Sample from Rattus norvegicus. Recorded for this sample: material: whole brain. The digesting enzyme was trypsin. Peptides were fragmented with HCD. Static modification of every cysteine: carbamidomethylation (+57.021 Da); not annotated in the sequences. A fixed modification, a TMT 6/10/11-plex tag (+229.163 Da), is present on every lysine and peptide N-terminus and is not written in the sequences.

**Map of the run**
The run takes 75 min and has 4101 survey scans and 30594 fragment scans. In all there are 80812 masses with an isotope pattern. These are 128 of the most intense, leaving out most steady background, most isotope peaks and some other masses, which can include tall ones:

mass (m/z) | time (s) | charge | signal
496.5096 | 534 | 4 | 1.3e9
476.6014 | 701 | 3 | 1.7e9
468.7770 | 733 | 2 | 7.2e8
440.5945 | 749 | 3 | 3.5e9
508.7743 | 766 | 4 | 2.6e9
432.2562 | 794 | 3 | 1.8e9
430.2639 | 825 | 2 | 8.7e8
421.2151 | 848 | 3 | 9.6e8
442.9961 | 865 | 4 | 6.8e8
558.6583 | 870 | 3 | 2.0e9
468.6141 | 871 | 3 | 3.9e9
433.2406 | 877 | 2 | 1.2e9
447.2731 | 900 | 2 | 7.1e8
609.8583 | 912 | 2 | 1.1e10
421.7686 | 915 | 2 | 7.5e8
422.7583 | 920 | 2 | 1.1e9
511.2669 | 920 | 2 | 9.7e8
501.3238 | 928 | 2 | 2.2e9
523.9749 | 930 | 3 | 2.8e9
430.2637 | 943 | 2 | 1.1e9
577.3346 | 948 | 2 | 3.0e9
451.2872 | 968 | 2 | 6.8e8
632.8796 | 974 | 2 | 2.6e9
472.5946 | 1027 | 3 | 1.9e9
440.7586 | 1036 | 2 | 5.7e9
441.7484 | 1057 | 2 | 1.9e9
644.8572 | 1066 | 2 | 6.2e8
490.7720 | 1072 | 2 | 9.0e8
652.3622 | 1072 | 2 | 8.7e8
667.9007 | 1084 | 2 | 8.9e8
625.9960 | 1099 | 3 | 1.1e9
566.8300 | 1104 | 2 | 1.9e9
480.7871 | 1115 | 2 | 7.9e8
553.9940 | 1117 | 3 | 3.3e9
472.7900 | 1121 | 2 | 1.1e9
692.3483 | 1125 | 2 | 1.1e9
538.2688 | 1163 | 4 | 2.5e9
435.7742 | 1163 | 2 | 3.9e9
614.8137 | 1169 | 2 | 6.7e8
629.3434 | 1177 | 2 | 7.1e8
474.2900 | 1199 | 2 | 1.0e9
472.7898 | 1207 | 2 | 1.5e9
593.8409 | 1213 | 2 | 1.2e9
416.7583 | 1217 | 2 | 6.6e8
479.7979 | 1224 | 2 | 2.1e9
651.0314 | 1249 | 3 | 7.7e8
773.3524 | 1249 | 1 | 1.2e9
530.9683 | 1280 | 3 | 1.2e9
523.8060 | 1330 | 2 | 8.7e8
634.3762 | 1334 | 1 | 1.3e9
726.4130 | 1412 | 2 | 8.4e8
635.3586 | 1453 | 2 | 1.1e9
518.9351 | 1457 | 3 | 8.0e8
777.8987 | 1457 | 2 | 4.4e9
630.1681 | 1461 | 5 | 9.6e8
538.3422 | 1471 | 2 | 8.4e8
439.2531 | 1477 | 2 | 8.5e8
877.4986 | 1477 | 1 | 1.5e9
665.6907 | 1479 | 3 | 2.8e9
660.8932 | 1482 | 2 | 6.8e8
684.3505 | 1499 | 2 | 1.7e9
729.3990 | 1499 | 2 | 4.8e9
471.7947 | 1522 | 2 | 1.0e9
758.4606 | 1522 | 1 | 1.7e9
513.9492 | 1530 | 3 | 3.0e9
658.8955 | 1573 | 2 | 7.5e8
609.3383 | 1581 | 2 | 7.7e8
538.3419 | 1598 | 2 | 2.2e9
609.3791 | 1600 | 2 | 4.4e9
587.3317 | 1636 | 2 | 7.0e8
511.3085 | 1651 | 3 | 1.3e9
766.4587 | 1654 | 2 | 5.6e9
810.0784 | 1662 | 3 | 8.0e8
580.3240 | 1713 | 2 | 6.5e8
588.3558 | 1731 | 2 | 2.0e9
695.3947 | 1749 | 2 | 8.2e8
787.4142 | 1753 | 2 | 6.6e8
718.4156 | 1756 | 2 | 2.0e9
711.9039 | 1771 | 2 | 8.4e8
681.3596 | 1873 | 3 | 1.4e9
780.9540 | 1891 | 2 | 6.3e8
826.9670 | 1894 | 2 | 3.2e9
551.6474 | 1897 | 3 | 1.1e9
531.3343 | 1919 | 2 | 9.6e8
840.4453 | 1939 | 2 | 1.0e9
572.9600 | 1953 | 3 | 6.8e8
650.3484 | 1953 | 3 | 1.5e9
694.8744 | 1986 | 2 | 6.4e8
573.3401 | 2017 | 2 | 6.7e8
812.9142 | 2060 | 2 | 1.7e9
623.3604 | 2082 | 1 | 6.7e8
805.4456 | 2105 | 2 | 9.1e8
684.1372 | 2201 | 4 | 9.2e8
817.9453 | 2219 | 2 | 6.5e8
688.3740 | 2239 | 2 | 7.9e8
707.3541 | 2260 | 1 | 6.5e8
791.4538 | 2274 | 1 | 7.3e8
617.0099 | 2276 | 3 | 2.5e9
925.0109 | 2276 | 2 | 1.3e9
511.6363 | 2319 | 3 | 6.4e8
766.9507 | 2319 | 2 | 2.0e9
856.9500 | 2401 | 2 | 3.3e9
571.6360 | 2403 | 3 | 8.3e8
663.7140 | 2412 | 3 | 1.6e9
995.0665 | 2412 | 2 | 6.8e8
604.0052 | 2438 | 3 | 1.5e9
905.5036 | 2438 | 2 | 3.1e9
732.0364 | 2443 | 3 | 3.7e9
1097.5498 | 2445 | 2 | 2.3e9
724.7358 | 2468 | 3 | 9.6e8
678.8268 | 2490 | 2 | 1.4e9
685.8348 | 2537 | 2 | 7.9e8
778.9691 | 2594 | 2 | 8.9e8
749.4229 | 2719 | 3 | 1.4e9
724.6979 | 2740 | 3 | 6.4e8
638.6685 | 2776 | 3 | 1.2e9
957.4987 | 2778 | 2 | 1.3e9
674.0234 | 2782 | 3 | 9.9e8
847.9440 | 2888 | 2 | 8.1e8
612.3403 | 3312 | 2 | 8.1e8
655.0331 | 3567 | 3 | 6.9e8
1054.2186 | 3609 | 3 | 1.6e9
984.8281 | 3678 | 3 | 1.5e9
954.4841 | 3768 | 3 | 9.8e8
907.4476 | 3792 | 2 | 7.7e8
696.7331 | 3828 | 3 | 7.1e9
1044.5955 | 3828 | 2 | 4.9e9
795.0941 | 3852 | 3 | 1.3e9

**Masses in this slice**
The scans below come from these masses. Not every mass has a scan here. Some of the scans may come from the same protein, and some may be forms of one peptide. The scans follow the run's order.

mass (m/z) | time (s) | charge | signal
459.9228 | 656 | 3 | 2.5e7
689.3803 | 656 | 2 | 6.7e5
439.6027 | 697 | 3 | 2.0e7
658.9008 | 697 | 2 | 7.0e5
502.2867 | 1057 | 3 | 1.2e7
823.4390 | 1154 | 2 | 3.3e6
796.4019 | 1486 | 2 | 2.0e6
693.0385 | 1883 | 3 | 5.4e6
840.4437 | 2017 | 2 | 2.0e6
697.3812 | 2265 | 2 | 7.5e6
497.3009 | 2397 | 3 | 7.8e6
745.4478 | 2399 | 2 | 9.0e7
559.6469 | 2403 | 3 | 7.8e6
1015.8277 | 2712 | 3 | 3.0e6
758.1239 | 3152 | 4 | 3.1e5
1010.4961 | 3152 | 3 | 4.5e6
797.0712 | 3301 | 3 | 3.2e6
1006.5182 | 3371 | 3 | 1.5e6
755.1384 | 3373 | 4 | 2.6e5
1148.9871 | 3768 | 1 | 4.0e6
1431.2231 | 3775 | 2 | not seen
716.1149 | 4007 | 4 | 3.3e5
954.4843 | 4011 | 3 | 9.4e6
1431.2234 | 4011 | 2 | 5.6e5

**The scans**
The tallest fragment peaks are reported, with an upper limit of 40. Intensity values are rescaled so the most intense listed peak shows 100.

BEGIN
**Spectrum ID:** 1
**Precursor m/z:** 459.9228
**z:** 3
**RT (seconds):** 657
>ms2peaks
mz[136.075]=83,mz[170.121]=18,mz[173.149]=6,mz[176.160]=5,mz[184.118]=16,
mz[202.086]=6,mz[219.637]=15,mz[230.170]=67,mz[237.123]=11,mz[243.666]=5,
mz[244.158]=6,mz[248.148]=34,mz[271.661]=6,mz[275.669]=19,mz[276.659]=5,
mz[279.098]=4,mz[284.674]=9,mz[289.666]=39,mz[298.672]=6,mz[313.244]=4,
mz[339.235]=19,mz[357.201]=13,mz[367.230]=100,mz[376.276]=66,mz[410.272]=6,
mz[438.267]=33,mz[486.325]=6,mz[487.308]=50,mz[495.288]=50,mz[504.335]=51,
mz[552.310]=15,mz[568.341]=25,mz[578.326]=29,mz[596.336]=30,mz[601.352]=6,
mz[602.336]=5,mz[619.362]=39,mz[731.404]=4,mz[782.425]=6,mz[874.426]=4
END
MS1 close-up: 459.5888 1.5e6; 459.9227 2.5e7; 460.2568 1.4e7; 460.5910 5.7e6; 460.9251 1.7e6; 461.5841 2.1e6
First choice: HAGTYDQK
Reliability: high, 99%
From: Tubulin polymerization-promoting protein (Tppp, D3ZQL7)
Ions assigned:
y1 376.276
y2 504.335
y3 619.362
y4 782.425
b1 367.230
b1^2 184.118
b2 438.267
b2^2 219.637
b3 495.288
b3^2 248.148
b4 596.336
b4^2 298.672
b6 874.426
y2-18 486.325
y2-17 487.308
y2-17^2 244.158
y3-18 601.352
y3-17 602.336
b4-18 578.326
b4-18^2 289.666
a1 339.235
a2 410.272
a4 568.341
int YD 279.098
imm(Y) 136.075
intact tag 230.170

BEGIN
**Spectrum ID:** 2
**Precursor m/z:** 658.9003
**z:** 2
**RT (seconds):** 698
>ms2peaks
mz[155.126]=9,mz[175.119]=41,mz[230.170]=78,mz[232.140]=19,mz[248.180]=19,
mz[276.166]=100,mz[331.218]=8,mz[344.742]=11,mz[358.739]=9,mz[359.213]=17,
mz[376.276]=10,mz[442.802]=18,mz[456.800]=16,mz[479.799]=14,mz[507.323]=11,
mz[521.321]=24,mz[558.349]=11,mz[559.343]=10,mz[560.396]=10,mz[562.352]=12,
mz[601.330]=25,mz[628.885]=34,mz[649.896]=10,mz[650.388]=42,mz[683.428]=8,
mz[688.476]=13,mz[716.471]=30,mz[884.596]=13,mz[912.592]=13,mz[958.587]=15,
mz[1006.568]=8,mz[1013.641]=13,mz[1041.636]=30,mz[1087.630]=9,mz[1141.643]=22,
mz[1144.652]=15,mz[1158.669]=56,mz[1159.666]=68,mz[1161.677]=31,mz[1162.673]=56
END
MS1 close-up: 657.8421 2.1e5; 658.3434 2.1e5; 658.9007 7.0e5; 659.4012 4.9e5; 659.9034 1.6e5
First choice: EKPVETR
Reliability: fairly high, 90%
From: Tropomodulin-2 (Tmod2, P70566)
Ions assigned:
y1 175.119
y2 276.166
y5 601.330
y6 958.587
y6^2 479.799
b1 359.213
b2 716.471
b4 912.592
b4^2 456.800
b5 1041.636
b5^2 521.321
a1 331.218
a2 688.476
a4 884.596
a5 1013.641
precursor-18^2 649.896
precursor-17^2 650.388
int KPVE 683.428
intact tag 230.170

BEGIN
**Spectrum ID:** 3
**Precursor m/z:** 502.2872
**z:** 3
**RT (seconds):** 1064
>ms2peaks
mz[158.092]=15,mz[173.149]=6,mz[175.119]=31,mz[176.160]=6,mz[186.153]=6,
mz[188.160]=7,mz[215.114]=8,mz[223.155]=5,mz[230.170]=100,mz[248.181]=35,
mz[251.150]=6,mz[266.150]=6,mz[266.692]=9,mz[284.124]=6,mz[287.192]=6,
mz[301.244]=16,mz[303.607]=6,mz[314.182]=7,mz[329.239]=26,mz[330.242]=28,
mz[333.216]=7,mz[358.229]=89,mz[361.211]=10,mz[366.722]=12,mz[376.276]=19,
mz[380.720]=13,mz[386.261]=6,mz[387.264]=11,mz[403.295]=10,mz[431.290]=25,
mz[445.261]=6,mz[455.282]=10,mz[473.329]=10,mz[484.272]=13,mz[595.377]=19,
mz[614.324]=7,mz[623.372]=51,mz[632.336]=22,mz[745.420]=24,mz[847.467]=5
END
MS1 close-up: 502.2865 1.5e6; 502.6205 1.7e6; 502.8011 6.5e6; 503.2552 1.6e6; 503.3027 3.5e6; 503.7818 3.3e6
First choice: QPPAHLETAVGR
Reliability: high, 99%
From: Small ribosomal subunit protein mS31 (Mrps31, B0BN56)
Ions assigned:
y1 175.119
y6 632.336
y7 745.420
b1 358.229
b2 455.282
b4 623.372
b5^2 380.720
y1-17 158.092
y2-17 215.114
y3-17 314.182
y6-18 614.324
a4 595.377
int PPA 266.150
intact tag 230.170

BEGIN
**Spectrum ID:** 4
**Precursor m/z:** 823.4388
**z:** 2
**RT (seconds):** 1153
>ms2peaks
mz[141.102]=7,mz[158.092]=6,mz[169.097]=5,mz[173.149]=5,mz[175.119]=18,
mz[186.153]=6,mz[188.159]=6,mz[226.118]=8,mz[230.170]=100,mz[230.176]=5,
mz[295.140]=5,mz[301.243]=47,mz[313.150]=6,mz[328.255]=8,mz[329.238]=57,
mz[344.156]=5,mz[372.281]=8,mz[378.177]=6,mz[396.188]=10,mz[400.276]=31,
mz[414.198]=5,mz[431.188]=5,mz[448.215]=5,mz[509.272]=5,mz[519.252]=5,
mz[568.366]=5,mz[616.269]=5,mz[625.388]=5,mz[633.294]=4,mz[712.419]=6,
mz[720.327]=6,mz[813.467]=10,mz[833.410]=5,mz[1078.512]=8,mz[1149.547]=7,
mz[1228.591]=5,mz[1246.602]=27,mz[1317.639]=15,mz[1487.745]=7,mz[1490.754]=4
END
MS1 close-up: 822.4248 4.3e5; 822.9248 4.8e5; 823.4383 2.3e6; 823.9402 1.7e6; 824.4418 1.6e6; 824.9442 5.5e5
First choice: VAPAGSTISNASGER
Reliability: high, 99%
From: E3 ubiquitin-protein ligase MIB1 (Mib1, D3ZUV2)
Ions assigned:
y1 175.119
y4 448.215
y5 519.252
y6 633.294
y7 720.327
y8 833.410
y11 1078.512
y12 1149.547
y13 1246.602
y14 1317.639
b1 329.238
b2 400.276
b4 568.366
b5 625.388
b6 712.419
b7 813.467
y1-17 158.092
y3-17 344.156
y4-17 431.188
y6-17 616.269
y13-18 1228.591
a1 301.243
a2 372.281
int AP-28 141.102
int AP 169.097
int PAG 226.118
int PAGS 313.150
int PAGST 414.198
intact tag 230.170

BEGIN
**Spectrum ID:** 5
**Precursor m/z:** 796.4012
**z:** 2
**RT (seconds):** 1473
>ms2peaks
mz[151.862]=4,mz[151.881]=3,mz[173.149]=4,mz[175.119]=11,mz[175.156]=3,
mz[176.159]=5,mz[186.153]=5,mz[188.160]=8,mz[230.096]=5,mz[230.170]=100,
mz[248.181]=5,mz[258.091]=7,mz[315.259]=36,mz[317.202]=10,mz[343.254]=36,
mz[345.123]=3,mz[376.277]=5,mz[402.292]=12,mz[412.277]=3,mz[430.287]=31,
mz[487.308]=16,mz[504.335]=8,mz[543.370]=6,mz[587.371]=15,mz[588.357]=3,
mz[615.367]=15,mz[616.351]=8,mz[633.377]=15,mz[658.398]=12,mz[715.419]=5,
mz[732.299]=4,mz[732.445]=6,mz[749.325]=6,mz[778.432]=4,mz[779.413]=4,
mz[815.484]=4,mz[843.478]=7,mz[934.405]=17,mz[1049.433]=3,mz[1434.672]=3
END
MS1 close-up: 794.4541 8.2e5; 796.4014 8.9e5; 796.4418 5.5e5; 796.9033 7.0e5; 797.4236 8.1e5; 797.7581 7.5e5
First choice: SLLDGQPCSTER
Reliability: high, 99%
From: tRNA (guanine(37)-N1)-methyltransferase (Trmt5, A6HC55)
Ions assigned:
y1 175.119
y6 749.325
y8 934.405
y9 1049.433
b1 317.202
b2 430.287
b3 543.370
b4 658.398
b5 715.419
b6 843.478
y6-17 732.299
b2-18 412.277
a2 402.292
a6 815.484
int PCS 345.123
intact tag 230.170

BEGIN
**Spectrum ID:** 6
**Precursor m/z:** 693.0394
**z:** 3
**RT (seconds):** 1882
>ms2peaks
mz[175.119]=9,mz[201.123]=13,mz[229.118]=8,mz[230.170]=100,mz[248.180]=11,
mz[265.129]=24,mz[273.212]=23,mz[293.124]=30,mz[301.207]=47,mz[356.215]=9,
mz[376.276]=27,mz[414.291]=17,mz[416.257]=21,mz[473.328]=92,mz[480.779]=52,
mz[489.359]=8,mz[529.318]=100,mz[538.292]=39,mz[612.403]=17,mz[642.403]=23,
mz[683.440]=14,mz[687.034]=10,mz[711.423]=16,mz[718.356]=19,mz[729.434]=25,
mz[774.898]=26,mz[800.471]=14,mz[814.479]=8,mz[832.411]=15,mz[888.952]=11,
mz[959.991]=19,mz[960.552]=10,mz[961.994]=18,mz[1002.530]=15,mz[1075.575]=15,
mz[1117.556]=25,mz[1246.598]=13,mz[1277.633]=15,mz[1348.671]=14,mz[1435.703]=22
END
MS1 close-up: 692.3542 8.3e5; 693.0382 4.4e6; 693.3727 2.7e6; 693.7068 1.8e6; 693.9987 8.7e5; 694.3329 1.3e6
First choice: ALDISASDDEMARPK
Reliability: high, 99%
From: Acylamino-acid-releasing enzyme (Apeh, P13676)
Ions assigned:
y1 376.276
y2 473.328
y5^2 416.257
y6 960.552
y6^2 480.779
y7 1075.575
y7^2 538.292
y9 1277.633
y10 1348.671
y11 1435.703
y11^2 718.356
y12^2 774.898
y13^2 832.411
y14^2 888.952
b1 301.207
b2 414.291
b3 529.318
b4 642.403
b5 729.434
b6 800.471
b8 1002.530
b9 1117.556
b10 1246.598
y3-17 612.403
y4-17 683.440
y5-17 814.479
b5-18 711.423
a1 273.212
precursor-18^3 687.034
int IS 201.123
int LD 229.118
intact tag 230.170

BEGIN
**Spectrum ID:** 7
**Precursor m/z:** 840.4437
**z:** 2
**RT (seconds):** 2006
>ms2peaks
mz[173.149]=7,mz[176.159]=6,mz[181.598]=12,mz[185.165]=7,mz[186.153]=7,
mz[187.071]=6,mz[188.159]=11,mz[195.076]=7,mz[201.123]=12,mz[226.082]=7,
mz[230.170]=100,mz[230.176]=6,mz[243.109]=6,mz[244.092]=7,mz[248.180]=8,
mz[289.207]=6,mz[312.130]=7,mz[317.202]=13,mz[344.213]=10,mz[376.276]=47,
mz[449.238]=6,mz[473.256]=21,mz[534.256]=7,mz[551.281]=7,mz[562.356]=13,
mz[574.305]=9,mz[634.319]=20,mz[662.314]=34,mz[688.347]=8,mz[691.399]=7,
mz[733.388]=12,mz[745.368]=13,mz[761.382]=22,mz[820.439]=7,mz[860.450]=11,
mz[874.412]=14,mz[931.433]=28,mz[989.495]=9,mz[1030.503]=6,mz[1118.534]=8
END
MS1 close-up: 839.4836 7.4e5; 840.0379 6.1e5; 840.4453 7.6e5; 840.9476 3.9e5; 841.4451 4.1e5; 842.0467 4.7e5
First choice: SCGQVVEEWK
Reliability: high, 99%
From: Sodium/potassium-transporting ATPase subunit beta-2 (Atp1b2, P13638)
Ions assigned:
y1 376.276
y2 562.356
y3 691.399
y4 820.439
b1 317.202
b3 534.256
b4 662.314
b5 761.382
b6 860.450
b7 989.495
b8 1118.534
a1 289.207
a2 449.238
a4 634.319
a5 733.388
intact tag 230.170

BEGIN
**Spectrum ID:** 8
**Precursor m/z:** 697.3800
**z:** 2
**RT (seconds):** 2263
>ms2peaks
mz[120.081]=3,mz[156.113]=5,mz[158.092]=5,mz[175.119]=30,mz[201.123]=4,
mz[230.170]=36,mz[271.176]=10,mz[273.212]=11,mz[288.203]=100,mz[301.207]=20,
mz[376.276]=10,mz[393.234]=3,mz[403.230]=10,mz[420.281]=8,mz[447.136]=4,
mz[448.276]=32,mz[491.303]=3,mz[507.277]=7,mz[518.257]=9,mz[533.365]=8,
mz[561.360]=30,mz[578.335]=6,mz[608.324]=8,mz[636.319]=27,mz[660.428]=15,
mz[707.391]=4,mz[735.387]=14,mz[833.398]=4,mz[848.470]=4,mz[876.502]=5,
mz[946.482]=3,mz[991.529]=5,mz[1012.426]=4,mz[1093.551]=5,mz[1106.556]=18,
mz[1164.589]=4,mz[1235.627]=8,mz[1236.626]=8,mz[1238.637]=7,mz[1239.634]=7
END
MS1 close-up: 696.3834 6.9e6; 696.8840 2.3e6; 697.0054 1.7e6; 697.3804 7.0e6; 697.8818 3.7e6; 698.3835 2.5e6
First choice: AFIVTDDDIR
Reliability: high, 99%
From: RCG46680, isoform CRA_b (rCG_46680, A6IY09)
Ions assigned:
y1 175.119
y2 288.203
y3 403.230
y4 518.257
y7 833.398
y8 946.482
y9 1093.551
b1 301.207
b2 448.276
b3 561.360
b4 660.428
b6 876.502
b7 991.529
b8 1106.556
y1-17 158.092
y2-17 271.176
a1 273.212
a2 420.281
a3 533.365
int VT 201.123
int TDDD 447.136
imm(F) 120.081
intact tag 230.170

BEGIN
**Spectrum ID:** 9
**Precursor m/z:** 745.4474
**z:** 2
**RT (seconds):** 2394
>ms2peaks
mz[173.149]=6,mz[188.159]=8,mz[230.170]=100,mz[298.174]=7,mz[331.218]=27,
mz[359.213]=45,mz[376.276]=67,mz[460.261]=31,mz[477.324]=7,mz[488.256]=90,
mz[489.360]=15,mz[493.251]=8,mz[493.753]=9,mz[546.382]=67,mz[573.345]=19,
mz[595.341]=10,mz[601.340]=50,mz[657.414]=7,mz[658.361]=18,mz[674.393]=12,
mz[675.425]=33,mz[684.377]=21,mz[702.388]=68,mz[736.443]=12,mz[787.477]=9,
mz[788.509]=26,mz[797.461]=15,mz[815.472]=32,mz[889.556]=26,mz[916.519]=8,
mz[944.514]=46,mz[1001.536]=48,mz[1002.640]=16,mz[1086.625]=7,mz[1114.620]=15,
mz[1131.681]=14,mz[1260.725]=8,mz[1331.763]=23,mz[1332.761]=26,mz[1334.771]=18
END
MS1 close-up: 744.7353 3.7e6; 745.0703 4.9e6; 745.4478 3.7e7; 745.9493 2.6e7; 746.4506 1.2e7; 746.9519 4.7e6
First choice: EELTLEGIK
Reliability: high, 99%
From: Eukaryotic initiation factor 4A-II (Eif4a2, Q5RKI1)
Ions assigned:
y1 376.276
y2 489.360
y3 546.382
y4 675.425
y5 788.509
y6 889.556
y7 1002.640
y8 1131.681
b1 359.213
b2 488.256
b3 601.340
b4 702.388
b5 815.472
b6 944.514
b7 1001.536
b8 1114.620
y4-18 657.414
b4-18 684.377
b5-18 797.461
a1 331.218
a2 460.261
a3 573.345
a4 674.393
a5 787.477
a6 916.519
a8 1086.625
precursor-18^2 736.443
intact tag 230.170

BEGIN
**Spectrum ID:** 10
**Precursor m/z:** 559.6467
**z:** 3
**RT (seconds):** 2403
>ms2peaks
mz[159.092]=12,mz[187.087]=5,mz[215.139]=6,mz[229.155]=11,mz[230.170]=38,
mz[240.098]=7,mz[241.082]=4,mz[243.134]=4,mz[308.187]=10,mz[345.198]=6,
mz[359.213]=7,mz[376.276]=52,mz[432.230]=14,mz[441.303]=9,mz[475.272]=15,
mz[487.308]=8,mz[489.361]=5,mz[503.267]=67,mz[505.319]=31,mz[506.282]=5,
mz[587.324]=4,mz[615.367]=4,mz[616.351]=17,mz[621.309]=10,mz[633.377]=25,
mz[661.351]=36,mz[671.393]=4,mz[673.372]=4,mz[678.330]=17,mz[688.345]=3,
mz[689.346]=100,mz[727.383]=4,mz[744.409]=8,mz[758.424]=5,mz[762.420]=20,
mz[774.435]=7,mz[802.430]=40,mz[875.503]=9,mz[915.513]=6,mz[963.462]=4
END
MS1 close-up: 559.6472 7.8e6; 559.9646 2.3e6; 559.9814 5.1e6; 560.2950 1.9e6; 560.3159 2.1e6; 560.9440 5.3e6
First choice: DSAWILEQEK
Reliability: high, 99%
From: Mitochondrial poly(A) polymerase (Mtpap, D3ZPN5)
Ions assigned:
y1 376.276
y2 505.319
y3 633.377
y4 762.420
y5 875.503
b1 345.198
b2 432.230
b3 503.267
b4 689.346
b5 802.430
b6 915.513
y2-18 487.308
y3-18 615.367
y3-17 616.351
y3-18^2 308.187
y4-18 744.409
a3 475.272
a4 661.351
a5 774.435
int LE-28 215.139
int LE 243.134
imm(W) 159.092
intact tag 230.170

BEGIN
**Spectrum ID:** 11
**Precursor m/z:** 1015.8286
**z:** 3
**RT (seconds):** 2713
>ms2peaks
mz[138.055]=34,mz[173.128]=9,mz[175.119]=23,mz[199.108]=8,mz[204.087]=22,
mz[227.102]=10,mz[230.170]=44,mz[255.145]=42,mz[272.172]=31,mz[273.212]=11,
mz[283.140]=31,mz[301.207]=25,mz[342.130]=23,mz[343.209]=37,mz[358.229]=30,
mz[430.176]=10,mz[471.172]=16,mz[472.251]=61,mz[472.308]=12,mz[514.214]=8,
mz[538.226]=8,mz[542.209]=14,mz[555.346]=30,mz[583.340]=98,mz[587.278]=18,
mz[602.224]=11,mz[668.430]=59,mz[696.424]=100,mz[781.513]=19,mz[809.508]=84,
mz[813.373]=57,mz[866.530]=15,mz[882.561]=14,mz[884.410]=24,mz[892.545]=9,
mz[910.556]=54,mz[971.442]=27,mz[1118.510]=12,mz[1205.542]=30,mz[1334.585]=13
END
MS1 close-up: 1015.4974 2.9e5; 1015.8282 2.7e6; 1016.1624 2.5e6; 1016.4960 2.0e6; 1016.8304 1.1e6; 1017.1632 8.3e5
First choice: AGPQLLTPGQM(+15.99)GDSLESFSAPEDEAPR
Reliability: high, 99%
From: Phosphatase and actin regulator 2 (Phactr2, P62025)
Ions assigned:
y1 175.119
y2 272.172
y3 343.209
y4 472.251
y5 587.278
y7 813.373
y8 884.410
y9 971.442
y10 1118.510
y11 1205.542
y12 1334.585
b1 301.207
b2 358.229
b4 583.340
b5 696.424
b6 809.508
b7 910.556
y2-17 255.145
b7-18 892.545
a1 273.212
a4 555.346
a5 668.430
a6 781.513
a7 882.561
int TP 199.108
int PE 227.102
int GPQ 283.140
int PED 342.130
int PGQM(+15.99) 430.176
int PEDE 471.172
int PEDEA 542.209
int PGQM(+15.99)GD 602.224
intact tag 230.170

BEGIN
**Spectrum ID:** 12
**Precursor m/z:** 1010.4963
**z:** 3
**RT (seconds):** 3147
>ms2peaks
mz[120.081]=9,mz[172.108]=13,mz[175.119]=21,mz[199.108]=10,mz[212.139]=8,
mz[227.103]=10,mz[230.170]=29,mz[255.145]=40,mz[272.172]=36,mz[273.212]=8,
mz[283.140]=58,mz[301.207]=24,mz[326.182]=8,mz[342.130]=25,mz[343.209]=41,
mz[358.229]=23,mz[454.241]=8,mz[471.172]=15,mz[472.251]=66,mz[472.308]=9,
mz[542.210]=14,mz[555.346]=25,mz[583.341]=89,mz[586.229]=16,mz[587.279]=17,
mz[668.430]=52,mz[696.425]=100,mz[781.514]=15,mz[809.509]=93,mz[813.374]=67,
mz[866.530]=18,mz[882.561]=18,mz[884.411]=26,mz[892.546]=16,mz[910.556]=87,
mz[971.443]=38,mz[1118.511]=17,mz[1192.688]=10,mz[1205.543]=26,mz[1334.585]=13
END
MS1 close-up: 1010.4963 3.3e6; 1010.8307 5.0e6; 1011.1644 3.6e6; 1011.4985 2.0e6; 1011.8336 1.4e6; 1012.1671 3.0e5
Relative to scan 11, the neutral mass is about 16.00 Da lighter. The peaks in common include scan 11's y4, y5, y7, y8, y9, y10, y11 and y12.
First choice: AGPQLLTPGQMGDSLESFSAPEDEAPR
Reliability: high, 99%
From: Phosphatase and actin regulator 2 (Phactr2, P62025)
Ions assigned:
y1 175.119
y2 272.172
y3 343.209
y3^2 172.108
y4 472.251
y5 587.279
y7 813.374
y8 884.411
y9 971.443
y10 1118.511
y11 1205.543
y12 1334.585
b1 301.207
b2 358.229
b4 583.341
b5 696.425
b6 809.509
b7 910.556
b10 1192.688
y2-17 255.145
y3-17 326.182
y4-18 454.241
b7-18 892.546
a1 273.212
a4 555.346
a5 668.430
a6 781.514
a7 882.561
int TP 199.108
int PE 227.103
int GPQ 283.140
int PED 342.130
int PEDE 471.172
int PEDEA 542.210
int PGQMGD 586.229
imm(F) 120.081
intact tag 230.170

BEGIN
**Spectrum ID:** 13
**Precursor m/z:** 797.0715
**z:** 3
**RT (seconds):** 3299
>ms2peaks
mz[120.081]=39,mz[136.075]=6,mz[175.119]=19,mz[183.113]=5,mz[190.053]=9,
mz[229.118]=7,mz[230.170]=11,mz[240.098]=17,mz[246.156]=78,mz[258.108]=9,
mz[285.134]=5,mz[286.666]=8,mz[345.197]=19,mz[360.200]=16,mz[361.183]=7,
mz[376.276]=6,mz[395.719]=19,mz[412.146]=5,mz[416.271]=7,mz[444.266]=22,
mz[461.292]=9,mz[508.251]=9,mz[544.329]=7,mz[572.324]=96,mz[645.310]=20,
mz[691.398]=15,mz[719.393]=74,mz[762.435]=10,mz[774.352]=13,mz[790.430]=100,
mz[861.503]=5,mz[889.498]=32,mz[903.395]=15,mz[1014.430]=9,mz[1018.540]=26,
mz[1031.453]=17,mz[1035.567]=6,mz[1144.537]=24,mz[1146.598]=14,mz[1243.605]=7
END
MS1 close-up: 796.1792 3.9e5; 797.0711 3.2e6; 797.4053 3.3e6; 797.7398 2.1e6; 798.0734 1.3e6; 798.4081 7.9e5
First choice: DVQFAVEQVLQEEHFDAR
Reliability: high, 99%
From: Acylamino-acid-releasing enzyme (Apeh, P13676)
Ions assigned:
y1 175.119
y2 246.156
y3 361.183
y4 508.251
y5 645.310
y6 774.352
y7 903.395
y8 1031.453
y9 1144.537
y10 1243.605
b1 345.197
b2 444.266
b3 572.324
b4 719.393
b5 790.430
b6 889.498
b7 1018.540
b8 1146.598
y8-17 1014.430
a2 416.271
a3 544.329
a4 691.398
a5 762.435
a6 861.503
int VE 229.118
int EQ-18 240.098
int EQ 258.108
int HF 285.134
imm(F) 120.081
intact tag 230.170

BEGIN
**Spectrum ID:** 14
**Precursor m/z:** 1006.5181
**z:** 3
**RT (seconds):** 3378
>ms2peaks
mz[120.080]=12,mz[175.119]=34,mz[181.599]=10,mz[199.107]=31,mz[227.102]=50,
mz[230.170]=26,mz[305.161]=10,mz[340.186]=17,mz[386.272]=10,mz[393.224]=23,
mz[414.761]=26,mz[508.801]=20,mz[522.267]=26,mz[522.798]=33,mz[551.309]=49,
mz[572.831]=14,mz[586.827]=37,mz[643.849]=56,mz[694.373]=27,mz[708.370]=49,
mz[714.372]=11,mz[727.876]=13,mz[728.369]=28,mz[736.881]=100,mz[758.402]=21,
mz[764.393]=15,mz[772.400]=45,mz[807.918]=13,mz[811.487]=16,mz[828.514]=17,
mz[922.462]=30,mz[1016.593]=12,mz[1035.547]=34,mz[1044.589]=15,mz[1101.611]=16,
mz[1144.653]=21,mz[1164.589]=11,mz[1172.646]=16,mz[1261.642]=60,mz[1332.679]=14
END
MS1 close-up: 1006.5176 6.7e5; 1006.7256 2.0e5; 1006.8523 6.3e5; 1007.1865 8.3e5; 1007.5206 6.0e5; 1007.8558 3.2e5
First choice: RLSLESEGANEGAAAAPELSALEEAFR
Reliability: high, 99%
From: Tubulin polymerization-promoting protein (Tppp, D3ZQL7)
Ions assigned:
y1 175.119
y3 393.224
y4 522.267
y6 764.393
y8 922.462
y9 1035.547
y10 1164.589
y11 1261.642
y12 1332.679
b1 386.272
b5 828.514
b5^2 414.761
b7 1044.589
b7^2 522.798
b8 1101.611
b8^2 551.309
b9 1172.646
b9^2 586.827
b10^2 643.849
b11^2 708.370
b12^2 736.881
b13^2 772.400
b14^2 807.918
y2-17 305.161
b5-17 811.487
b12-18^2 727.876
b12-17^2 728.369
a7 1016.593
a9 1144.653
int PE-28 199.107
int PE 227.102
int PEL 340.186
imm(F) 120.080
intact tag 230.170

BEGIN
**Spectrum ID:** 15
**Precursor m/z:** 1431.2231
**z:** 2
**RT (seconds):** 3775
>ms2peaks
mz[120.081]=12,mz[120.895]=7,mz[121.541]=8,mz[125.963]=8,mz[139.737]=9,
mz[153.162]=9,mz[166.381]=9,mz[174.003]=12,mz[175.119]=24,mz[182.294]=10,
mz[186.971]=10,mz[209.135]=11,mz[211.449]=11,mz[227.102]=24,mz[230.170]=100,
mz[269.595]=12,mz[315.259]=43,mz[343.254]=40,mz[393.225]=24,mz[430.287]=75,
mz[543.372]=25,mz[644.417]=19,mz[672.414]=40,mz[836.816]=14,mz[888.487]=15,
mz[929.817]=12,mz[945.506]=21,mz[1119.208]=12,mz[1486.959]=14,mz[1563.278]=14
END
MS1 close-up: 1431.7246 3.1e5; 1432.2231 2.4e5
Compared with scan 14, the neutral mass is about 156.10 Da lighter. The peaks in common include scan 14's y1 and y3. Shifted by that mass: scan 14's b5 to 672.414 (b4 here), b7 to 888.487 (b6 here), b8 to 945.506 (b7 here).
First choice: LSLESEGANEGAAAAPELSALEEAFR
Reliability: fairly high, 90%
From: Tubulin polymerization-promoting protein (Tppp, D3ZQL7)
Ions assigned:
y1 175.119
y3 393.225
b1 343.254
b2 430.287
b3 543.372
b4 672.414
b6 888.487
b7 945.506
a1 315.259
a4 644.417
int PE 227.102
imm(F) 120.081
intact tag 230.170

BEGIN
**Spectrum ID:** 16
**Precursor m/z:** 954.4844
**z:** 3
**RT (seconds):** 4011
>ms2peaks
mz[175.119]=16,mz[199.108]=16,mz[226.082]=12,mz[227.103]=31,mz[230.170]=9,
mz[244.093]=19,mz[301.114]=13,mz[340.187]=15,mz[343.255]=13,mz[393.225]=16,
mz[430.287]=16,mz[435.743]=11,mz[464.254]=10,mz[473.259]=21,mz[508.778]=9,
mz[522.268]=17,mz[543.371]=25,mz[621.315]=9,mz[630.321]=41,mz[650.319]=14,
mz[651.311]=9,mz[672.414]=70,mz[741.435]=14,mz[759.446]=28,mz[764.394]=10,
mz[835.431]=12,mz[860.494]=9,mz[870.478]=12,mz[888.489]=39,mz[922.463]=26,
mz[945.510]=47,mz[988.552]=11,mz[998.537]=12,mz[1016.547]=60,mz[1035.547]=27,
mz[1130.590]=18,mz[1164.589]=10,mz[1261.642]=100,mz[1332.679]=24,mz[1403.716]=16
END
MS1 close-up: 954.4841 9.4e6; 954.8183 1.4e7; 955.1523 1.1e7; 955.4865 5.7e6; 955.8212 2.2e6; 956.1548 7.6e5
Same neutral mass as scan 15, at another charge, but 4 min later. Recurring here: scan 15's b1, b2, b3, b4, b6, b7, y1 and y3.
First choice: LSLESEGANEGAAAAPELSALEEAFR
Reliability: high, 99%
From: Tubulin polymerization-promoting protein (Tppp, D3ZQL7)
Ions assigned:
y1 175.119
y3 393.225
y4 522.268
y5 651.311
y6 764.394
y7 835.431
y8 922.463
y9 1035.547
y10 1164.589
y11 1261.642
y12 1332.679
y13 1403.716
b1 343.255
b2 430.287
b3 543.371
b4 672.414
b5 759.446
b6 888.489
b7 945.510
b8 1016.547
b9 1130.590
b5-18 741.435
b6-18 870.478
b8-18 998.537
a6 860.494
a8 988.552
int PE-28 199.108
int NE-18 226.082
int PE 227.103
int NE 244.093
int NEG 301.114
int PEL 340.187
intact tag 230.170

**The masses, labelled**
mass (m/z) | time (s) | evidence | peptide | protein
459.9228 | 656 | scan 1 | HAGTYDQK | Tppp
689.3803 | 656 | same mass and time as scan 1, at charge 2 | HAGTYDQK | Tppp
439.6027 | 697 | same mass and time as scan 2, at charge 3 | EKPVETR | Tmod2
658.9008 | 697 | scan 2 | EKPVETR | Tmod2
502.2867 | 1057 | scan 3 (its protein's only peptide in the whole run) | QPPAHLETAVGR | Mrps31 (rests on one peptide)
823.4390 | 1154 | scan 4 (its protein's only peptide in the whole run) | VAPAGSTISNASGER | Mib1 (rests on one peptide)
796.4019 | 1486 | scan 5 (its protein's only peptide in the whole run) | SLLDGQPCSTER | Trmt5 (rests on one peptide)
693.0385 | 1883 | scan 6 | ALDISASDDEMARPK | Apeh
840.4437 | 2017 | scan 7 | SCGQVVEEWK | Atp1b2
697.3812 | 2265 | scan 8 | AFIVTDDDIR | RCG46680, isoform CRA_b (A6IY09)
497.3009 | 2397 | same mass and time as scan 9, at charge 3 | EELTLEGIK | Eif4a2
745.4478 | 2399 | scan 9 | EELTLEGIK | Eif4a2
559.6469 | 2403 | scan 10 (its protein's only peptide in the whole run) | DSAWILEQEK | Mtpap (rests on one peptide)
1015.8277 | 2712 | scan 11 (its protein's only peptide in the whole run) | AGPQLLTPGQM(+15.99)GDSLESFSAPEDEAPR | Phactr2 (rests on one peptide)
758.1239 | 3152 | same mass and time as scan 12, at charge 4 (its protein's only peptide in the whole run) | AGPQLLTPGQMGDSLESFSAPEDEAPR | Phactr2 (rests on one peptide)
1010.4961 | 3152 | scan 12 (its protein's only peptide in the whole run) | AGPQLLTPGQMGDSLESFSAPEDEAPR | Phactr2 (rests on one peptide)
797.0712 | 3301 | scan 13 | DVQFAVEQVLQEEHFDAR | Apeh
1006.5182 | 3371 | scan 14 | RLSLESEGANEGAAAAPELSALEEAFR | Tppp
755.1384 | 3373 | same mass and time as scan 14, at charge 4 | RLSLESEGANEGAAAAPELSALEEAFR | Tppp
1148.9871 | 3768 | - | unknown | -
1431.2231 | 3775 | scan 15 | LSLESEGANEGAAAAPELSALEEAFR | Tppp
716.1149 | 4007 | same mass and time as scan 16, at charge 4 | LSLESEGANEGAAAAPELSALEEAFR | Tppp
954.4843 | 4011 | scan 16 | LSLESEGANEGAAAAPELSALEEAFR | Tppp
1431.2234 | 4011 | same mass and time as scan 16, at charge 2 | LSLESEGANEGAAAAPELSALEEAFR | Tppp

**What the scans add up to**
- Scans 1, 14, 15 and 16: 3 peptides of Tubulin polymerization-promoting protein (Tppp, D3ZQL7). These scans cover residues 29-55 and 206-213 of its 218 residues.
- Scans 6 and 13: 2 peptides of Acylamino-acid-releasing enzyme (Apeh, P13676). These scans cover residues 181-195 and 562-579 of its 732 residues.